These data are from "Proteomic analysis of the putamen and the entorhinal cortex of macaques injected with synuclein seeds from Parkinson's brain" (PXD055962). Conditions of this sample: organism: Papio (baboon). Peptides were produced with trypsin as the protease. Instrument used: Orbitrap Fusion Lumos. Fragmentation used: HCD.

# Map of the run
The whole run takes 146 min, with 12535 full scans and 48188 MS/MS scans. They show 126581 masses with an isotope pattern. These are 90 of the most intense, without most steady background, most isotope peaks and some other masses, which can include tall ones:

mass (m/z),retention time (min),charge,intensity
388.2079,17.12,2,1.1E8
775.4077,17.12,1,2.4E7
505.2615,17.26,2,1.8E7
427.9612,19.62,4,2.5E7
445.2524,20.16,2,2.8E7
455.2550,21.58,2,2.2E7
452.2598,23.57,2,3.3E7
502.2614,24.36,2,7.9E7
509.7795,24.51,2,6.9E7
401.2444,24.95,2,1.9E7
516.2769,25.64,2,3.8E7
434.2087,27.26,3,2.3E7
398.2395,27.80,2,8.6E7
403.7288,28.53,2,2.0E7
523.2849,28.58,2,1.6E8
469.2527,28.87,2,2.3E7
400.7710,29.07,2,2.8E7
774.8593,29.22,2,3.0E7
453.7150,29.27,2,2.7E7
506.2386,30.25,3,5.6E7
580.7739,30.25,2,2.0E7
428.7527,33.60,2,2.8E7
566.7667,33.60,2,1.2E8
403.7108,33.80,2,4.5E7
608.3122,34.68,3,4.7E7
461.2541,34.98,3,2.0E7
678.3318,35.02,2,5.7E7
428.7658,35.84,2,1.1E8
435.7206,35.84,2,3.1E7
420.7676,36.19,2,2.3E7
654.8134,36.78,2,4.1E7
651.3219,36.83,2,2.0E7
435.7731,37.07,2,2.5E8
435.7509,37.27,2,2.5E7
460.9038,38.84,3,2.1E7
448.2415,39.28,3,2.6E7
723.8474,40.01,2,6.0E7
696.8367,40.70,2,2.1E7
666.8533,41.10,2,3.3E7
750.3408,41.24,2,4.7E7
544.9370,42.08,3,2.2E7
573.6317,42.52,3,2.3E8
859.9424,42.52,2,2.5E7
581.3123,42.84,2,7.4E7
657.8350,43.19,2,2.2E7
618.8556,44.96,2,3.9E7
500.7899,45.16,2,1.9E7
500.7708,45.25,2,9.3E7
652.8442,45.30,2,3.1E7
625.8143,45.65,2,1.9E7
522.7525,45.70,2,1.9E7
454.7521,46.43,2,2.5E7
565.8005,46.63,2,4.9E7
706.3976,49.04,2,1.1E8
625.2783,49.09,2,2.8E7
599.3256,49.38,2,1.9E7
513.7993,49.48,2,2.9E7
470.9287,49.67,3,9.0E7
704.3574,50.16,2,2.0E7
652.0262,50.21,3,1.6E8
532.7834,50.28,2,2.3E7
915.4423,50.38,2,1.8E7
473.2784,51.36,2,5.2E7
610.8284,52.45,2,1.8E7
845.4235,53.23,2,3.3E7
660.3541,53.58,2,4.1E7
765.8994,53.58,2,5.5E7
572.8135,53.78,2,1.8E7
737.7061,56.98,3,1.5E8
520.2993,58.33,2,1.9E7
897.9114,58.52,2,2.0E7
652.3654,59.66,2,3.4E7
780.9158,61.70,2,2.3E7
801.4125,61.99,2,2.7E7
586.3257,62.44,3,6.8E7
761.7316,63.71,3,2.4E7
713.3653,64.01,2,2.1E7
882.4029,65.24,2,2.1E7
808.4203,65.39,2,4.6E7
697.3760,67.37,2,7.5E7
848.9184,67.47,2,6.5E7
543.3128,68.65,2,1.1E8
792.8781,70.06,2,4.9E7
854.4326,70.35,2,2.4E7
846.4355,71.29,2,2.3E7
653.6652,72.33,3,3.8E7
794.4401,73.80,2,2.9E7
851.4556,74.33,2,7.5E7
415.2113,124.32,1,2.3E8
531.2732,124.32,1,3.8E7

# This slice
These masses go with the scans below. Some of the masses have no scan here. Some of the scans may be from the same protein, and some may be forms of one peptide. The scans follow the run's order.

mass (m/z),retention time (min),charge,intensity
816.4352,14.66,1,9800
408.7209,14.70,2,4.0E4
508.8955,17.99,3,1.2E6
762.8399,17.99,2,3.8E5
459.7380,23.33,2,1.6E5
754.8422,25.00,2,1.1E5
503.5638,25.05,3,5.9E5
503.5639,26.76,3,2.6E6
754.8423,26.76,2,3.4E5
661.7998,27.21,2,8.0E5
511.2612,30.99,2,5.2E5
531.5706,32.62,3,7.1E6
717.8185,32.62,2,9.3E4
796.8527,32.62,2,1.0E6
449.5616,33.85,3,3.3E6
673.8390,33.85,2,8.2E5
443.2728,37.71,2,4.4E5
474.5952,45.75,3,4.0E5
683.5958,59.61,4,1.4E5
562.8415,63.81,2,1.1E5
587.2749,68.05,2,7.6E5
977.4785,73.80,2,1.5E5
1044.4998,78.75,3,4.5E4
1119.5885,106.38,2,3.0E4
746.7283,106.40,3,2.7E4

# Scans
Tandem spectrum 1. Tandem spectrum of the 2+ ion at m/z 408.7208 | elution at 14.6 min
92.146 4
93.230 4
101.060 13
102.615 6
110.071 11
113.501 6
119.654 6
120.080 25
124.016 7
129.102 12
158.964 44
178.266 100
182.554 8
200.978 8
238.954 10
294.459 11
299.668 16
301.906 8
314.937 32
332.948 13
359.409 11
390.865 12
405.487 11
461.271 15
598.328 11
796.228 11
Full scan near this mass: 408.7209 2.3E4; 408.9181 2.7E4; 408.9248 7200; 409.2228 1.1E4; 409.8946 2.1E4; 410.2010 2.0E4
Peptide matches:
* FAHTNVK (prob. 0.90)
Protein: Protein disulfide-isomerase (PDIA3, A9X1C0, Papio anubis)
Fragment assignments:
- H immonium, 110.071
- F immonium, 120.080
- y1-H2O, 129.102
- y5^2+, 299.668
- y4, 461.271
- y5, 598.328

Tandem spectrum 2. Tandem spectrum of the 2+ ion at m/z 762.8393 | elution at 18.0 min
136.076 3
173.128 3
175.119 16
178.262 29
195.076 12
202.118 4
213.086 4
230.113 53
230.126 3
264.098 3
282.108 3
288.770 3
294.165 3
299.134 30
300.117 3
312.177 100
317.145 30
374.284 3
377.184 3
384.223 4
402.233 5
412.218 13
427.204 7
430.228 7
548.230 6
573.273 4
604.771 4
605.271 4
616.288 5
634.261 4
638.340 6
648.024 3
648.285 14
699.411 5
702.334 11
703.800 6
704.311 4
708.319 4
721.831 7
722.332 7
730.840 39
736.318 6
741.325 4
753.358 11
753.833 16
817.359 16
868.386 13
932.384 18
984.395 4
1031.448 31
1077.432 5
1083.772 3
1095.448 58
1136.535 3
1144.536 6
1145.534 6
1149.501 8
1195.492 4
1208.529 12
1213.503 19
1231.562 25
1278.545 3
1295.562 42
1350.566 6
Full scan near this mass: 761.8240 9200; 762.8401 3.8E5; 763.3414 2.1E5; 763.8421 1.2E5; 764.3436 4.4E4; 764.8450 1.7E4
Peptide matches:
* TQSIYDDM[Oxidation]KN[Deamidated]HR (prob. 0.99)
Protein: Amino acid transporter (SLC1A2, A0A2I3LZQ5, Papio anubis)
Fragment assignments:
- Y immonium, 136.076
- y1, 175.119
- a2, 202.118
- b2-NH3, 213.086
- b2, 230.113
- y2-H2O, 294.165
- b3-H2O, 299.134
- b3-NH3, 300.117
- y2, 312.177
- b3, 317.145
- a4, 402.233
- b4-H2O, 412.218
- y3, 427.204
- b4, 430.228
- y8^2+, 548.230
- y9^2+, 604.771
- y9^2+ isotope, 605.271
- y10-CH4SO^2+, 616.288
- y10^2+, 648.285
- y5, 702.334
- y11-NH3^2+, 703.800
- b6, 708.319
- parent-CH4SO^2+, 730.840
- y6-CH4SO, 753.358
- parent-H2O^2+, 753.833
- y6, 817.359
- y7-CH4SO, 868.386
- y7, 932.384
- y8-CH4SO, 1031.448
- y8-H2O, 1077.432
- y8, 1095.448
- y9-CH4SO, 1144.536
- y9-CH4SO isotope, 1145.534
- b10-CH4SO, 1149.501
- b10-H2O, 1195.492
- y9, 1208.529
- b10, 1213.503
- y10-CH4SO, 1231.562
- y10-NH3, 1278.545
- y10, 1295.562
- b11, 1350.566

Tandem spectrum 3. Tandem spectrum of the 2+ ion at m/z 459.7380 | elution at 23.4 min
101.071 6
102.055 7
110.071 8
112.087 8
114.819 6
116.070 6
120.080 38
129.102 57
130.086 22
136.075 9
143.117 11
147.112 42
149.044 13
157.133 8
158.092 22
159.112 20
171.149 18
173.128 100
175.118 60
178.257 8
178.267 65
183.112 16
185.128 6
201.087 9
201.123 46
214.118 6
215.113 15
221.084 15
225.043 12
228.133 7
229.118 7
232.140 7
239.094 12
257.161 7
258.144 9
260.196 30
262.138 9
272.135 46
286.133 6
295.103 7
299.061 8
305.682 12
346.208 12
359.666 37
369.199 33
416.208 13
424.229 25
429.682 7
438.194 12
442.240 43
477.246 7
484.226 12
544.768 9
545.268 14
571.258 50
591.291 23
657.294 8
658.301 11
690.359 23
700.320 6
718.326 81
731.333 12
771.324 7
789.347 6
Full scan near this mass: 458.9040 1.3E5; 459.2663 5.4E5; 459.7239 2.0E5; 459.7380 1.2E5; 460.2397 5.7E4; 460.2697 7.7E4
Peptide matches:
* EVVNMAQK (prob. 0.99)
Protein: glutathione transferase (GSTA4, A0A8I5NW93, Papio anubis)
Fragment assignments:
- Q immonium, 101.071
- a1, 102.055
- y1-H2O, 129.102
- y1-NH3, 130.086
- y1, 147.112
- a2, 201.123
- b2, 229.118
- y2-H2O, 257.161
- y2-NH3, 258.144
- y3, 346.208
- y4, 477.246
- y5, 591.291
- y6, 690.359

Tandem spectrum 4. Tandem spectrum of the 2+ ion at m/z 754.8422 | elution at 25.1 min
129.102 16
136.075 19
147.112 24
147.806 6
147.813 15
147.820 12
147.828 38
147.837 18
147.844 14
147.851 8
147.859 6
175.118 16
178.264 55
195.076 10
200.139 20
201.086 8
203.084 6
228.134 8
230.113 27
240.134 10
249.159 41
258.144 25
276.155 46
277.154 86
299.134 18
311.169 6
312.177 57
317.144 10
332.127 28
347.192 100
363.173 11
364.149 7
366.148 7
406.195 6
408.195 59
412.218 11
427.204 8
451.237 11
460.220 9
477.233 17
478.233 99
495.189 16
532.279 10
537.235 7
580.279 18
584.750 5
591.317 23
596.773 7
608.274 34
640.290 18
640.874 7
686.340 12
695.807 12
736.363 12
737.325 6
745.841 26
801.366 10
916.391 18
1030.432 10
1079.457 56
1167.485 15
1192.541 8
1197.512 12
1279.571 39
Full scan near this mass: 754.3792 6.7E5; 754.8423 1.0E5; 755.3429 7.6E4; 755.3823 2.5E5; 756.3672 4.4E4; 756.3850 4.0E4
Against scan 2, the neutral mass is about 15.99 Da lighter. Shared peaks include that scan's b2, b3, y1, y2 and y3. Shifted by that mass: scan 2's b10 to 1197.512, y5 to 686.340, y6 to 801.366, y7 to 916.391, y8 to 1079.457.
Peptide matches:
* TQSIYDDMKN[Deamidated]HR (prob. 0.99)
Protein: Amino acid transporter (SLC1A2, A0A2I3LZQ5, Papio anubis)
Fragment assignments:
- Y immonium, 136.075
- y1, 175.118
- b2, 230.113
- b3-H2O, 299.134
- y2, 312.177
- b3, 317.144
- b4-H2O, 412.218
- y3, 427.204
- y9^2+, 596.773
- y10^2+, 640.290
- y5, 686.340
- y11-NH3^2+, 695.807
- parent-H2O^2+, 745.841
- y6, 801.366
- y7, 916.391
- y8, 1079.457
- y9, 1192.541
- b10, 1197.512
- y10, 1279.571

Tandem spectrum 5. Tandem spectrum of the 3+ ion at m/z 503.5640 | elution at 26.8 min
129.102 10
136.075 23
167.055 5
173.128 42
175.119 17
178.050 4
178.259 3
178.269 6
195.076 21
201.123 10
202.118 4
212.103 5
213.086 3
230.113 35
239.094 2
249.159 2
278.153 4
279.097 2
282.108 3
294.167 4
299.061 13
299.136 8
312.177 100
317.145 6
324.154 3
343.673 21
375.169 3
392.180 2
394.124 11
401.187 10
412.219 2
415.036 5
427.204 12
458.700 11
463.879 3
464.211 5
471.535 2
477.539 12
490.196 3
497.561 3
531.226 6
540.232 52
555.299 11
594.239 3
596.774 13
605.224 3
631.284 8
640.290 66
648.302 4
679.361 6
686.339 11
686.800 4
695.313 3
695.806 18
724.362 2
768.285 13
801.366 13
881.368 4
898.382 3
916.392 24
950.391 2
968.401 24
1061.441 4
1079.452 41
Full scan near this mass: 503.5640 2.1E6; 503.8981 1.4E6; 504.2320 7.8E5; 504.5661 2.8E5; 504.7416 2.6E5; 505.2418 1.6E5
Same neutral mass as scan 4, in a different charge state, but 2 min later. The peaks in common include that scan's y2, y3, y5, y6, y7, y8, y9^2+ and y10^2+.
Peptide matches:
* TQSIYDDMKN[Deamidated]HR (prob. 0.99)
Protein: Amino acid transporter (SLC1A2, A0A2I3LZQ5, Papio anubis)
Fragment assignments:
- Y immonium, 136.075
- SI-CO internal, 173.128
- y1, 175.119
- SI internal, 201.123
- a2, 202.118
- b2-H2O, 212.103
- b2-NH3, 213.086
- b2, 230.113
- y4^2+, 278.153
- YD internal, 279.097
- y2-H2O, 294.167
- b3-H2O, 299.136
- y2, 312.177
- b3, 317.145
- y5^2+, 343.673
- DMK internal, 375.169
- y6-H2O^2+, 392.180
- YDD internal, 394.124
- y6^2+, 401.187
- b4-H2O, 412.219
- y3, 427.204
- y7^2+, 458.700
- DDMK internal, 490.196
- parent-H2O^3+, 497.561
- y8-H2O^2+, 531.226
- y8^2+, 540.232
- y4, 555.299
- y9^2+, 596.774
- y10-H2O^2+, 631.284
- y10^2+, 640.290
- y5, 686.339
- y11-H2O^2+, 695.313
- y11-NH3^2+, 695.806
- y6, 801.366
- y7-H2O, 898.382
- y7, 916.392
- y8-H2O, 1061.441
- y8, 1079.452

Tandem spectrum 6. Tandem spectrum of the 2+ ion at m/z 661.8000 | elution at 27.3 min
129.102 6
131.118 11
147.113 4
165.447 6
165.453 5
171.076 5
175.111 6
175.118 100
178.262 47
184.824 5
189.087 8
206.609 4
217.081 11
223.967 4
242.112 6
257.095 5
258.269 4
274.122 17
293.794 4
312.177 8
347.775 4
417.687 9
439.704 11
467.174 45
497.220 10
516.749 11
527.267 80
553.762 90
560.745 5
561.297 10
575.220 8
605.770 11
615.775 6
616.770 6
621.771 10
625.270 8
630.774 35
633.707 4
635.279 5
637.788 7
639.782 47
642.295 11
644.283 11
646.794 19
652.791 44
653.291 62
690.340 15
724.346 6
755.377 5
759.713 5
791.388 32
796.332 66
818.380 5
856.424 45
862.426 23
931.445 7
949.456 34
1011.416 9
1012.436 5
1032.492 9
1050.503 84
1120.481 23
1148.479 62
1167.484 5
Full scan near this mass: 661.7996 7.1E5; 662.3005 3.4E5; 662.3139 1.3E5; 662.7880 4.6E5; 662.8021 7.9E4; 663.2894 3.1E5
Peptide matches:
* SELDTIDSQHR with a sodium ion in place of a proton (+21.982 Da) (unlocalised) (prob. 0.90)
Protein: Amino acid transporter (SLC1A2, A0A2I3LZQ5, Papio anubis)
Fragment assignments:
- y1, 175.118
- a2, 189.087
- b2, 217.081
- y2, 312.177
- b4, 467.174
- y8^2+, 497.220
- y4, 527.267
- y9^2+, 553.762
- y5-NH3, 625.270
- y5, 642.295
- parent-H2O^2+, 652.791
- parent-NH3^2+, 653.291
- y6, 755.377
- b7, 796.332
- y7, 856.424
- b9, 1011.416
- a10, 1120.481
- b10, 1148.479

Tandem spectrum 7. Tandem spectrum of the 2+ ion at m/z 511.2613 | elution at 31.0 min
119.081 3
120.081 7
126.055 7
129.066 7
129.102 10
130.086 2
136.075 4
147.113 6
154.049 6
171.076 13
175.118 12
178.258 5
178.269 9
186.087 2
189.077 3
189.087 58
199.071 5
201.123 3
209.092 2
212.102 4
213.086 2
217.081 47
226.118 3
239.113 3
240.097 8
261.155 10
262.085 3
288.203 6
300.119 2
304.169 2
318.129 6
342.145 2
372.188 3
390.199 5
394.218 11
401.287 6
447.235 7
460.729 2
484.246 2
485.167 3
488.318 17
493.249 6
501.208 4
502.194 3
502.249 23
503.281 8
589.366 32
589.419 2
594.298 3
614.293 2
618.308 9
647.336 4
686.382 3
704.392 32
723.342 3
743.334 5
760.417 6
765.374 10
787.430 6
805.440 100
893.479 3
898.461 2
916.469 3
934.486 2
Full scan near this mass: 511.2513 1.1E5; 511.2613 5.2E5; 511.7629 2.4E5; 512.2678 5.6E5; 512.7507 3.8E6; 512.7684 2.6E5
Peptide matches:
* SETDTSLIR (prob. 0.99)
Protein: Chaperonin containing TCP1 subunit 6A (CCT6A, A0A096N0R4, Papio anubis)
Fragment assignments:
- y1, 175.118
- a2, 189.087
- b2-H2O, 199.071
- SL internal, 201.123
- b2, 217.081
- y2, 288.203
- b3-H2O, 300.119
- b3, 318.129
- y7-H2O^2+, 394.218
- y3, 401.287
- y4, 488.318
- y5, 589.366
- y6-H2O, 686.382
- y6, 704.392
- y7-H2O, 787.430
- y7, 805.440
- y8-H2O, 916.469
- y8, 934.486

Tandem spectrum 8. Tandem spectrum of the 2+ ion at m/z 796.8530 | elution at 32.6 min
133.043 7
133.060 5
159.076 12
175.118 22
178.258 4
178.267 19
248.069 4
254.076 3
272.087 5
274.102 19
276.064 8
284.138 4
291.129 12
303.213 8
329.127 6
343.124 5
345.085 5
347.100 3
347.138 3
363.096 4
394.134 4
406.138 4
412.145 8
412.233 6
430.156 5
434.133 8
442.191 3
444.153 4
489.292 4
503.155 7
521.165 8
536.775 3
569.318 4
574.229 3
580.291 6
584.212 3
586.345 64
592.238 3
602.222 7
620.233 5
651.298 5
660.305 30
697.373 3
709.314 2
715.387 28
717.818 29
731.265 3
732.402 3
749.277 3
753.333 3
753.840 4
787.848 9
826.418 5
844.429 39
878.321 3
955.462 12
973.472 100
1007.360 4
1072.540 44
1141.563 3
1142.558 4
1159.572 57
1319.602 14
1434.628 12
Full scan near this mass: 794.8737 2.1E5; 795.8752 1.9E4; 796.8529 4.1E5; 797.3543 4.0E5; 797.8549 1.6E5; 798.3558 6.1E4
Peptide matches:
* SADC[Carbamidomethyl]SVEEEPWKR (prob. 0.99)
Protein: Amino acid transporter (SLC1A2, A0A2I3LZQ5, Papio anubis)
Fragment assignments:
- C(cam) immonium, 133.043
- b2, 159.076
- y1, 175.118
- C[Carbamidomethyl]S internal, 248.069
- b3, 274.102
- DC[Carbamidomethyl] internal, 276.064
- PW internal, 284.138
- y2, 303.213
- C[Carbamidomethyl]SV-H2O internal, 329.127
- DC[Carbamidomethyl]S-H2O internal, 345.085
- ADC[Carbamidomethyl] internal, 347.100
- C[Carbamidomethyl]SV internal, 347.138
- DC[Carbamidomethyl]S internal, 363.096
- a4, 406.138
- PWK internal, 412.233
- b4, 434.133
- y3, 489.292
- b5-H2O, 503.155
- b5, 521.165
- y8^2+, 536.775
- y4-NH3, 569.318
- y9^2+, 580.291
- y4, 586.345
- a6, 592.238
- b6-H2O, 602.222
- b6, 620.233
- y10-H2O^2+, 651.298
- y10^2+, 660.305
- y5-H2O, 697.373
- y5, 715.387
- y11^2+, 717.818
- b7-H2O, 731.265
- b7, 749.277
- y12^2+, 753.333
- y12^2+ isotope, 753.840
- parent-H2O^2+, 787.848
- y6-H2O, 826.418
- y6, 844.429
- b8, 878.321
- y7-H2O, 955.462
- y7, 973.472
- b9, 1007.360
- y8, 1072.540
- y9-H2O, 1141.563
- y9-H2O isotope, 1142.558
- y9, 1159.572
- y10, 1319.602
- y11, 1434.628

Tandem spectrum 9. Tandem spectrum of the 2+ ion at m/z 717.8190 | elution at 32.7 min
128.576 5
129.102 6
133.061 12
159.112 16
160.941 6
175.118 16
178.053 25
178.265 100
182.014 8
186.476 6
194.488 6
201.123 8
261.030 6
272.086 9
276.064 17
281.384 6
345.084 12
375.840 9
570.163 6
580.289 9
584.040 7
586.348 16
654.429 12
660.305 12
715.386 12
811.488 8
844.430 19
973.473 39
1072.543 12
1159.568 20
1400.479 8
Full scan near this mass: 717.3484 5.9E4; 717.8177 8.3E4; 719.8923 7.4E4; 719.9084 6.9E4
Compared with scan 8, this peptide measures about 158.07 Da lighter. The two peak together, so the shorter may have broken off the longer in the ion source. The peaks in common include that scan's y4, y5, y6, y7, y8, y9, y9^2+ and y10^2+. Shifted by that mass: scan 8's b4 to 276.064 (b2 here).
Peptide matches:
* DC[Carbamidomethyl]SVEEEPWKR (prob. 0.99)
Protein: Amino acid transporter (SLC1A2, A0A2I3LZQ5, Papio anubis)
Fragment assignments:
- y1, 175.118
- b2, 276.064
- b3-H2O, 345.084
- y9^2+, 580.289
- y4, 586.348
- y10^2+, 660.305
- y5, 715.386
- y6, 844.430
- y7, 973.473
- y8, 1072.543
- y9, 1159.568

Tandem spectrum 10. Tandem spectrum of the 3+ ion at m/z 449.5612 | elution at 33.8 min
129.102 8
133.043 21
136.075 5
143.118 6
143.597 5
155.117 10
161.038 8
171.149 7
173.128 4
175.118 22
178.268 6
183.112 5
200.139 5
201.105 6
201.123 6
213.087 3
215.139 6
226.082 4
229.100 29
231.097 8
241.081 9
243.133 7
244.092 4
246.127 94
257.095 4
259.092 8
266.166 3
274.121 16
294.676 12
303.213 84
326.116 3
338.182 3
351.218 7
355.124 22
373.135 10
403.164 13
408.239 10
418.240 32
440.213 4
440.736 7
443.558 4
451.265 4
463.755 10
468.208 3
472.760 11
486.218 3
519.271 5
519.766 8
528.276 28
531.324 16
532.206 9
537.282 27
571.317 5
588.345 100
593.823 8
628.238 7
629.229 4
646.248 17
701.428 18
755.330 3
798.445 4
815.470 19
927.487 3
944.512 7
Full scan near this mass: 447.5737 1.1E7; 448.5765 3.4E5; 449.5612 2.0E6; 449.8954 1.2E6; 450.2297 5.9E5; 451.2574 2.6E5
Peptide matches:
* C[Carbamidomethyl]LEENLGIDKR (prob. 0.99)
Protein: Amino acid transporter (SLC1A2, A0A2I3LZQ5, Papio anubis)
Fragment assignments:
- a1, 133.043
- y2-NH3^2+, 143.597
- y1, 175.118
- LE-CO internal, 215.139
- EN-H2O internal, 226.082
- EE-CO internal, 231.097
- EE-H2O internal, 241.081
- LE internal, 243.133
- EN internal, 244.092
- a2, 246.127
- EE internal, 259.092
- y4^2+, 266.166
- b2, 274.121
- y5^2+, 294.676
- y2, 303.213
- y6^2+, 351.218
- EEN-H2O internal, 355.124
- EEN internal, 373.135
- b3, 403.164
- y7^2+, 408.239
- y3, 418.240
- parent-H2O^3+, 443.558
- y8-H2O^2+, 463.755
- y8^2+, 472.760
- LEEN internal, 486.218
- y9-H2O^2+, 528.276
- y4, 531.324
- b4, 532.206
- y9^2+, 537.282
- y5-NH3, 571.317
- y5, 588.345
- y10^2+, 593.823
- b5-H2O, 628.238
- b5, 646.248
- y6, 701.428
- y7-NH3, 798.445
- y7, 815.470
- y8-NH3, 927.487
- y8, 944.512

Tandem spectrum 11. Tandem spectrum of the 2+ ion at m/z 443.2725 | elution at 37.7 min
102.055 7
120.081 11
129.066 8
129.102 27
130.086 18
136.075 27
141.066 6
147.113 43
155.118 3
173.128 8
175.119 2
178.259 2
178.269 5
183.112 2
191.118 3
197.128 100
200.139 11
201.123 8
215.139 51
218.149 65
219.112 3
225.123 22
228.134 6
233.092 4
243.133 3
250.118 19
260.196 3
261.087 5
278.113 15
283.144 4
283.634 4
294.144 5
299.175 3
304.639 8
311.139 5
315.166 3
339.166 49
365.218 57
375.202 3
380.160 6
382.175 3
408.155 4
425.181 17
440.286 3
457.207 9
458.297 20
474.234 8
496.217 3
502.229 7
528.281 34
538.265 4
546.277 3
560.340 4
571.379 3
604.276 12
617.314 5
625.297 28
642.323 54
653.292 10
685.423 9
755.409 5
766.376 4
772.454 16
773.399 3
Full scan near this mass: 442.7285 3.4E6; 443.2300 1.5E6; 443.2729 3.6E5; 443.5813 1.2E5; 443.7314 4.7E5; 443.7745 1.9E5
Peptide matches:
* LSNIPTIK (prob. 0.90)
Protein: glutathione transferase (GSTA4, A0A8I5NW93, Papio anubis)
Fragment assignments:
- y1-H2O, 129.102
- y1-NH3, 130.086
- y1, 147.113
- a2, 173.128
- b2-H2O, 183.112
- b2, 201.123
- y2, 260.196
- b3, 315.166
- y4-H2O, 440.286
- y4, 458.297
- y5, 571.379
- y6, 685.423
- y7, 772.454
Likely also present: ELNYFAK (2+, m/z 442.73): y2 218.149, b2 243.133, y3 365.218, y4 528.281, y5 642.323, y6 755.409

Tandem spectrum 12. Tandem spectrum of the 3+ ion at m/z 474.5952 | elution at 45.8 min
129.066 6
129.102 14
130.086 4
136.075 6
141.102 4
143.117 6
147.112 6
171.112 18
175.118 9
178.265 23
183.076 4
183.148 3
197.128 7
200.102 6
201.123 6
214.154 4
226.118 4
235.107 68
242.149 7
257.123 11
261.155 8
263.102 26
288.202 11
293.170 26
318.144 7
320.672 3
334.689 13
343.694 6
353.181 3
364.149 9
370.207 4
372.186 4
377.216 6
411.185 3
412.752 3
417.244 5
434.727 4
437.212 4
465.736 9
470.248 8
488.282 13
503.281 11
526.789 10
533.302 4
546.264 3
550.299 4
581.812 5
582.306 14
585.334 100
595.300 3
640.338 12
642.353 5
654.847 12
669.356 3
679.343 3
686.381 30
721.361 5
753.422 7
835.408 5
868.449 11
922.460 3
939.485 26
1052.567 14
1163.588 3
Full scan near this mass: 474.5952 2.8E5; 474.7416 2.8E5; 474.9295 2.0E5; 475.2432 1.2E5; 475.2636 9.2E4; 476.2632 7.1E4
Peptide matches:
* LGAQLADLHLENK (prob. 0.99)
Protein: protein-ribulosamine 3-kinase (FN3KRP, A0A096NTQ1, Papio anubis)
Fragment assignments:
- y1-H2O, 129.102
- y1-NH3, 130.086
- a2, 143.117
- y1, 147.112
- b2, 171.112
- a3, 214.154
- b3, 242.149
- GAQ internal, 257.123
- y2, 261.155
- y5^2+, 320.672
- b4-NH3, 353.181
- b4, 370.207
- y3-H2O, 372.186
- y6^2+, 377.216
- y7^2+, 434.727
- ADLH internal, 437.212
- y8^2+, 470.248
- y4, 503.281
- y9^2+, 526.789
- y10-H2O^2+, 581.812
- y10-NH3^2+, 582.306
- y5, 640.338
- y12^2+, 654.847
- b7, 669.356
- y6, 753.422
- y7, 868.449
- y8-NH3, 922.460
- y8, 939.485
- y9, 1052.567
Likely also present: DFTPAELR (2+, m/z 474.74): y1 175.118, b2 263.102, y2 288.202, b3 364.149, y3 417.244, y4 488.282, y5 585.334, y6 686.381

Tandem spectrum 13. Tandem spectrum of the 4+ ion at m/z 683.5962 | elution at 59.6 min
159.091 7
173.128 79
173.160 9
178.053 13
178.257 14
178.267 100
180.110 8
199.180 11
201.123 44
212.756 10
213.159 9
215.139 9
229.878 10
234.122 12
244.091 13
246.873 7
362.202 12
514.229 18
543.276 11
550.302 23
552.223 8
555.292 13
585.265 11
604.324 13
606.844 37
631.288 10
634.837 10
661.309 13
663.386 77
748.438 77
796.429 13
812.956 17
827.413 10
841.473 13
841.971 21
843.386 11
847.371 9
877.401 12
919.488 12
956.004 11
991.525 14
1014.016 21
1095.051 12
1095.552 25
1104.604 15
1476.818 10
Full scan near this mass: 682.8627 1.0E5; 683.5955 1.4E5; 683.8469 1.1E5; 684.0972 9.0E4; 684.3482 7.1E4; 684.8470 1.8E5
Peptide matches:
* SLVNEYDDNGEGIILFRPSHLTNK (prob. 0.90)
Protein: Protein disulfide-isomerase (PDIA3, A9X1C0, Papio anubis)
Fragment assignments:
- a2, 173.128
- b2, 201.123
- LV internal, 213.159
- LT internal, 215.139
- NE internal, 244.091
- y3, 362.202
- b5, 543.276
- y9^2+, 550.302
- y10^2+, 606.844
- y11^2+, 663.386
- y13^2+, 748.438
- y7, 796.429
- y14^2+, 812.956
- y15^2+, 841.473
- y15^2+ isotope, 841.971
- y17^2+, 956.004
- y19^2+, 1095.051
- y19^2+ isotope, 1095.552

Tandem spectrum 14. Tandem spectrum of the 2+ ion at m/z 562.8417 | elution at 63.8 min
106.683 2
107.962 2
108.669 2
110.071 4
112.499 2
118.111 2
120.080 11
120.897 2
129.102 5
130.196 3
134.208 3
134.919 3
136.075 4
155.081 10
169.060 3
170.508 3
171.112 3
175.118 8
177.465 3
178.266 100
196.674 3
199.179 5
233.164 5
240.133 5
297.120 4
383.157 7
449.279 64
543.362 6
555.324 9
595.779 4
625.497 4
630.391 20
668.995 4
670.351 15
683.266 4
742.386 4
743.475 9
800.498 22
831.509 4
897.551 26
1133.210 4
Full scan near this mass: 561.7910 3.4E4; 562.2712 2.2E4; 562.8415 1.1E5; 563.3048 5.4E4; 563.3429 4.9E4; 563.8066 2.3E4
Peptide matches:
* GGLPGLSAALLR (prob. 0.99)
Protein: Succinate-semialdehyde dehydrogenase (ALDH5A1, A0A096NLC1, Papio anubis)
Fragment assignments:
- y1, 175.118
- y9^2+, 449.279
- y5, 543.362
- y6, 630.391
- y7, 743.475
- y8, 800.498
- y9, 897.551

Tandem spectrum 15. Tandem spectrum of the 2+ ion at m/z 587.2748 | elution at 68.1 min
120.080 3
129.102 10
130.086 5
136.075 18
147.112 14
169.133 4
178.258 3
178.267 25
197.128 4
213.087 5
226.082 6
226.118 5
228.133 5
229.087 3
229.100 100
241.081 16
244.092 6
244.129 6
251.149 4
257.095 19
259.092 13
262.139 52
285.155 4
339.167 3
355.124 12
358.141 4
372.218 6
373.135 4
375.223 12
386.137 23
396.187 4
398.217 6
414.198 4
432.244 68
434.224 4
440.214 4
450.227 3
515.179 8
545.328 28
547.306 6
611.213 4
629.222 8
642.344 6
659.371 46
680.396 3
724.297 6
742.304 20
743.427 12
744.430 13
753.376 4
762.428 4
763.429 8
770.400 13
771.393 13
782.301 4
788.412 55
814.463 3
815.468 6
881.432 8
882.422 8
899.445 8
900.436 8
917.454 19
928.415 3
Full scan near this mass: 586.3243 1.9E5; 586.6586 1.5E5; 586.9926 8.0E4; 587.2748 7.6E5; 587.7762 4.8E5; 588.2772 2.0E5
Peptide matches:
* C[Pyro-carbamidomethyl]LEENLGIDK (prob. 0.75)
Protein: Amino acid transporter (SLC1A2, A0A2I3LZQ5, Papio anubis), if the peptide is right
Fragment assignments:
- y1-H2O, 129.102
- y1-NH3, 130.086
- y1, 147.112
- EN-H2O internal, 226.082
- NL internal, 228.133
- a2, 229.100
- EE-H2O internal, 241.081
- EN internal, 244.092
- y2-H2O, 244.129
- b2, 257.095
- EE internal, 259.092
- y2, 262.139
- NLG internal, 285.155
- EEN-H2O internal, 355.124
- a3, 358.141
- EEN internal, 373.135
- y3, 375.223
- b3, 386.137
- ENLG internal, 414.198
- y4, 432.244
- y8-H2O^2+, 450.227
- b4, 515.179
- y5, 545.328
- b5-H2O, 611.213
- b5, 629.222
- y6-NH3, 642.344
- y6, 659.371
- b6-H2O, 724.297
- b6, 742.304
- y7-H2O, 770.400
- y7-NH3, 771.393
- b7-NH3, 782.301
- y7, 788.412
- y8-H2O, 899.445
- y8-NH3, 900.436
- y8, 917.454

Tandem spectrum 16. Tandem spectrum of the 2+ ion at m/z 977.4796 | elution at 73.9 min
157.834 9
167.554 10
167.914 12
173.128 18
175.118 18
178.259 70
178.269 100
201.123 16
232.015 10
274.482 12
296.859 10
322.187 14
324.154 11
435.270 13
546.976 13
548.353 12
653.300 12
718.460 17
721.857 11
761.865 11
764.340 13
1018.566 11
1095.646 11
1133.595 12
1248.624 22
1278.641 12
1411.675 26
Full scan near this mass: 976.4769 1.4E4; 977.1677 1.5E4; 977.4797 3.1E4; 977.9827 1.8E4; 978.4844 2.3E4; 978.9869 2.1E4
Peptide matches:
* SLVNEYDDNGEGIILFR (prob. 0.99)
Protein: Protein disulfide-isomerase (PDIA3, A9X1C0, Papio anubis)
Fragment assignments:
- a2, 173.128
- y1, 175.118
- b2, 201.123
- y2, 322.187
- y3, 435.270
- y4, 548.353
- y6, 718.460
- y13-H2O^2+, 761.865
- y9, 1018.566
- y10, 1133.595
- y11, 1248.624
- y12, 1411.675

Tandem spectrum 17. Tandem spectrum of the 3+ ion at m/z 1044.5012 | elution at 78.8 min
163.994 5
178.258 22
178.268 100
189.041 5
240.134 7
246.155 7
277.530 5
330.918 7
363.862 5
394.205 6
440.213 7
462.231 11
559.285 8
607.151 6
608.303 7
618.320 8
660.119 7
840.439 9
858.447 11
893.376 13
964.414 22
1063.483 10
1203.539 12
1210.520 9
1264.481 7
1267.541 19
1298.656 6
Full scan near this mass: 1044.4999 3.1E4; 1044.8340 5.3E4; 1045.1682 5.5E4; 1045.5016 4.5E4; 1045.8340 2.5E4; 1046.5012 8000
Peptide matches:
* WLPAAATFPVQDPASGAALGM[Oxidation]VADC[Carbamidomethyl]GVSEAR (prob. 0.90)
Protein: Succinate-semialdehyde dehydrogenase (ALDH5A1, A0A096NLC1, Papio anubis)
Fragment assignments:
- PAA internal, 240.134
- y2, 246.155
- PVQD internal, 440.213
- y4, 462.231
- PAAATF internal, 559.285
- PVQDPA internal, 608.303
- y6, 618.320
- b8-H2O, 840.439
- b8, 858.447
- y8, 893.376
- y9, 964.414
- y10, 1063.483
- y12-CH4SO, 1203.539
- y11, 1210.520
- y12, 1267.541

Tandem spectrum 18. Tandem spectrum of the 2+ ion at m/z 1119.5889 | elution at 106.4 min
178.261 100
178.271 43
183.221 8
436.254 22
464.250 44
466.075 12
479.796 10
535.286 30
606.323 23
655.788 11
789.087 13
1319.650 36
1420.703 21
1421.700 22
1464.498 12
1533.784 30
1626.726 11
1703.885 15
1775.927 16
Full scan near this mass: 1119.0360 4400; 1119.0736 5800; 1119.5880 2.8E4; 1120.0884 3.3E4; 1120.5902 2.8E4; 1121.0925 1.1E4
Peptide matches:
* [Gln->pyro-Glu]-QPVGVAAVITPWNFPSAMITR (prob. 0.90)
Protein: Succinate-semialdehyde dehydrogenase (ALDH5A1, A0A096NLC1, Papio anubis)
Fragment assignments:
- a5, 436.254
- b5, 464.250
- b6, 535.286
- b7, 606.323
- y11, 1319.650
- y12, 1420.703
- y12 isotope, 1421.700
- y13, 1533.784
- y15, 1703.885

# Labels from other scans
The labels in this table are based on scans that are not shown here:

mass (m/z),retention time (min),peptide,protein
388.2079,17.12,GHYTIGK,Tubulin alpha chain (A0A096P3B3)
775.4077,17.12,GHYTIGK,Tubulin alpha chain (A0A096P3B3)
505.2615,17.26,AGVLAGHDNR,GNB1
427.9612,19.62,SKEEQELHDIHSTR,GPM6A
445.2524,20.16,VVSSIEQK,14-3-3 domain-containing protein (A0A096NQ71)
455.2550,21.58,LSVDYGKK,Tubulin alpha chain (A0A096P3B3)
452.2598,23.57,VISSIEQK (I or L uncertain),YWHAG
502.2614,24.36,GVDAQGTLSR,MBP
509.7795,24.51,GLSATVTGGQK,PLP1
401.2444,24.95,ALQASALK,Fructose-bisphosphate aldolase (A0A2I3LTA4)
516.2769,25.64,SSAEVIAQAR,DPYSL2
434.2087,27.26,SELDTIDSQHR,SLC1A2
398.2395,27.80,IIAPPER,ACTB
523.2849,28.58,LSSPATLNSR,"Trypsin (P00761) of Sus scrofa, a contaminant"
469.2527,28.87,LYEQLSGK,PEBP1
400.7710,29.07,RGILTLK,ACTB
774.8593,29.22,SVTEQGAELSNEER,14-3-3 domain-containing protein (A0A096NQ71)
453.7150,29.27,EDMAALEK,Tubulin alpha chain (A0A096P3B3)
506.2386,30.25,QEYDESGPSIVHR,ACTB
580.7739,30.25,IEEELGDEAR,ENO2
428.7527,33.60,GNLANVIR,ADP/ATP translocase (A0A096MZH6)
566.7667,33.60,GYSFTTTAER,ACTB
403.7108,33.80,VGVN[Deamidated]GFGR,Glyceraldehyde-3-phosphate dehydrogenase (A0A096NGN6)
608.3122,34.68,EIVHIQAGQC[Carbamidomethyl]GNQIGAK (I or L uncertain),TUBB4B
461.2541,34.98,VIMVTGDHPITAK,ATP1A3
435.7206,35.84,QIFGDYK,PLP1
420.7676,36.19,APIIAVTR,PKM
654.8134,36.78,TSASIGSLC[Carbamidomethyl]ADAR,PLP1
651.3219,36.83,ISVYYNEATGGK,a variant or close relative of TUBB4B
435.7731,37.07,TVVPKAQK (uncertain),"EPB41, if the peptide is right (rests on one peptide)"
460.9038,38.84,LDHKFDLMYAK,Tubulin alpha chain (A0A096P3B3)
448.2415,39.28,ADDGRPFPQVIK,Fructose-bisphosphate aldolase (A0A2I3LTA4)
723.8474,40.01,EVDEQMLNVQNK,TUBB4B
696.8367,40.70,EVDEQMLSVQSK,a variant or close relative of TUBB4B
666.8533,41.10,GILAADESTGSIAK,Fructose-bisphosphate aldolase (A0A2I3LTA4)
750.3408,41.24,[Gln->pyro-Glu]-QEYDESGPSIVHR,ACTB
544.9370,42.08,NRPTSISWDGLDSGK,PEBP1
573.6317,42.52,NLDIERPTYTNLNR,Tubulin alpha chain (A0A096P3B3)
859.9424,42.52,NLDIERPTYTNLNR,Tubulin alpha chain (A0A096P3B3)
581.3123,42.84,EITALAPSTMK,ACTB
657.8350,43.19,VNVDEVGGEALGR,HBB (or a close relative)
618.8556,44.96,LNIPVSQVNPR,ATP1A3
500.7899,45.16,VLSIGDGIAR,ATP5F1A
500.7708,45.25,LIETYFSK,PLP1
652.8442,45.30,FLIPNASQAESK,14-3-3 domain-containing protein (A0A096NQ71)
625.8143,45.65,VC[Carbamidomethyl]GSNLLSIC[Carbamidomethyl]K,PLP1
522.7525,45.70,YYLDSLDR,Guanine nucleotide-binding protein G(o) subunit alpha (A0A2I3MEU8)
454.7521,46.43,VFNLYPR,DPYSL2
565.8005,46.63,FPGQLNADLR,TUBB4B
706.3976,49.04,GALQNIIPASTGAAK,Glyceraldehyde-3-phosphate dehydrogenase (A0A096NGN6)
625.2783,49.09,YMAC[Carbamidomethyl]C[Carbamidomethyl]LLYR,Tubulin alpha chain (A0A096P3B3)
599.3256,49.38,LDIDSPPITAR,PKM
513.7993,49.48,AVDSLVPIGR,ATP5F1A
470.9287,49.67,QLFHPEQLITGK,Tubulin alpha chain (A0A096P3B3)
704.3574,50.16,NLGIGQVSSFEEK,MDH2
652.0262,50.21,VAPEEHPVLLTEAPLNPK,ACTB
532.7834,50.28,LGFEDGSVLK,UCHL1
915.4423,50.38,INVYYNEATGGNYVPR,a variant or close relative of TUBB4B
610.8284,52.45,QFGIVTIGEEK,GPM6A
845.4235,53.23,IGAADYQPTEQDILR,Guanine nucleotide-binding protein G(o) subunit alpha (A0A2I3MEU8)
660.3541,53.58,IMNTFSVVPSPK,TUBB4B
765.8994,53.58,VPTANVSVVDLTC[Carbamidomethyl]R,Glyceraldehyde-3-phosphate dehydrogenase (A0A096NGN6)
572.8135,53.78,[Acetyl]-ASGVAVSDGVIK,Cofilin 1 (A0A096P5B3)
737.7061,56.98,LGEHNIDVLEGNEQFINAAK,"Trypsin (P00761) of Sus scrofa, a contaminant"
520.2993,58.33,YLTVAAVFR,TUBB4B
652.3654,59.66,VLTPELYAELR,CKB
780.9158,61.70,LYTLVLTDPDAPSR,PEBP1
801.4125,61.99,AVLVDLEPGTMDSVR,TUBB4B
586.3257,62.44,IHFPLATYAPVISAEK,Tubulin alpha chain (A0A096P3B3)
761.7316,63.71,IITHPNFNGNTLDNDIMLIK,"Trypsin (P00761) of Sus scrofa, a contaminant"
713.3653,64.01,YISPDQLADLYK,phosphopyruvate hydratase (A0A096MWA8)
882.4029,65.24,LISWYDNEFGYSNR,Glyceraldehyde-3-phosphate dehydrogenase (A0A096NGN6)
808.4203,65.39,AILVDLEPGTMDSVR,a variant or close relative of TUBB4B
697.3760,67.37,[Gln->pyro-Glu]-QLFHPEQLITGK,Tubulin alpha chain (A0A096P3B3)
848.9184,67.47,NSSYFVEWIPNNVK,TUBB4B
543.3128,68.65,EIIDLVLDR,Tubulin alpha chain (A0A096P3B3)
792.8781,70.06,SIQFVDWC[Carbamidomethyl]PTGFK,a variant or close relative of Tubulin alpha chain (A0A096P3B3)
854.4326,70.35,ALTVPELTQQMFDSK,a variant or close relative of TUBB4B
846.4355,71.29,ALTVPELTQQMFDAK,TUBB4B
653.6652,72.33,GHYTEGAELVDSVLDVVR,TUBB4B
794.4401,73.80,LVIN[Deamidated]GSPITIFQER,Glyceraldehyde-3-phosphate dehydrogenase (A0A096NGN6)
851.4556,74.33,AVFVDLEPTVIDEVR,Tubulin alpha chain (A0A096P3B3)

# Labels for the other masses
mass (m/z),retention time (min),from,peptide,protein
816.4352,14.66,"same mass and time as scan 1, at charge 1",FAHTNVK,PDIA3
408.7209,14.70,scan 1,FAHTNVK,PDIA3
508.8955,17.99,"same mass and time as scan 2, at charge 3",TQSIYDDM[Oxidation]KN[Deamidated]HR,SLC1A2
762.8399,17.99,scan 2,TQSIYDDM[Oxidation]KN[Deamidated]HR,SLC1A2
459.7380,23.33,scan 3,EVVNMAQK,GSTA4
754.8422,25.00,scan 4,TQSIYDDMKN[Deamidated]HR,SLC1A2
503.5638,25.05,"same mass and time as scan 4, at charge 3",TQSIYDDMKN[Deamidated]HR,SLC1A2
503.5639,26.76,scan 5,TQSIYDDMKN[Deamidated]HR,SLC1A2
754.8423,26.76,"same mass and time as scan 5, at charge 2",TQSIYDDMKN[Deamidated]HR,SLC1A2
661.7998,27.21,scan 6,SELDTIDSQHR with a sodium ion in place of a proton (+21.982 Da) (unlocalised),SLC1A2
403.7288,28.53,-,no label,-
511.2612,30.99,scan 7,SETDTSLIR,CCT6A
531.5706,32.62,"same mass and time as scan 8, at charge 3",SADC[Carbamidomethyl]SVEEEPWKR,SLC1A2
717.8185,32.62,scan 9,DC[Carbamidomethyl]SVEEEPWKR,SLC1A2
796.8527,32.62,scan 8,SADC[Carbamidomethyl]SVEEEPWKR,SLC1A2
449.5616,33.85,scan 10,C[Carbamidomethyl]LEENLGIDKR,SLC1A2
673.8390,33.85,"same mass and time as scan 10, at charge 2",C[Carbamidomethyl]LEENLGIDKR,SLC1A2
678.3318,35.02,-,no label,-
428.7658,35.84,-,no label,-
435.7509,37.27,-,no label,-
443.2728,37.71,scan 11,LSNIPTIK,GSTA4
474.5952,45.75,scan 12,LGAQLADLHLENK,FN3KRP
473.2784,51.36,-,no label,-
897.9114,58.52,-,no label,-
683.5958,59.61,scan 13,SLVNEYDDNGEGIILFRPSHLTNK,PDIA3
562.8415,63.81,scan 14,GGLPGLSAALLR,ALDH5A1
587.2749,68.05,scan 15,C[Pyro-carbamidomethyl]LEENLGIDK (uncertain),"SLC1A2, if the peptide is right"
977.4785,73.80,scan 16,SLVNEYDDNGEGIILFR,PDIA3
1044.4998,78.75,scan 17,WLPAAATFPVQDPASGAALGM[Oxidation]VADC[Carbamidomethyl]GVSEAR,ALDH5A1
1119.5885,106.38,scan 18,[Gln->pyro-Glu]-QPVGVAAVITPWNFPSAMITR,ALDH5A1
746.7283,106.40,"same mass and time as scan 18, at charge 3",[Gln->pyro-Glu]-QPVGVAAVITPWNFPSAMITR,ALDH5A1
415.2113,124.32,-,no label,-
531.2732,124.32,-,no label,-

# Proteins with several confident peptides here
- Scans 1, 13 and 16: 3 peptides of Protein disulfide-isomerase (PDIA3, A9X1C0, Papio anubis). These scans cover residues 184-214 of its 505 residues.
- Scans 2, 4, 5, 6, 8, 9 and 10: 5 peptides of Amino acid transporter (SLC1A2, A0A2I3LZQ5, Papio anubis). These scans cover residues 374-384, 499-509, 519-530 and 560-572 of its 574 residues. Scan 15 may belong here too.
- Scans 3 and 11: 2 peptides of glutathione transferase (GSTA4, A0A8I5NW93, Papio anubis). These scans cover residues 144-151 and 212-219 of its 246 residues.
- Scans 14, 17 and 18: 3 peptides of Succinate-semialdehyde dehydrogenase (ALDH5A1, A0A096NLC1, Papio anubis). These scans cover residues 49-60, 69-99 and 193-213 of its 535 residues.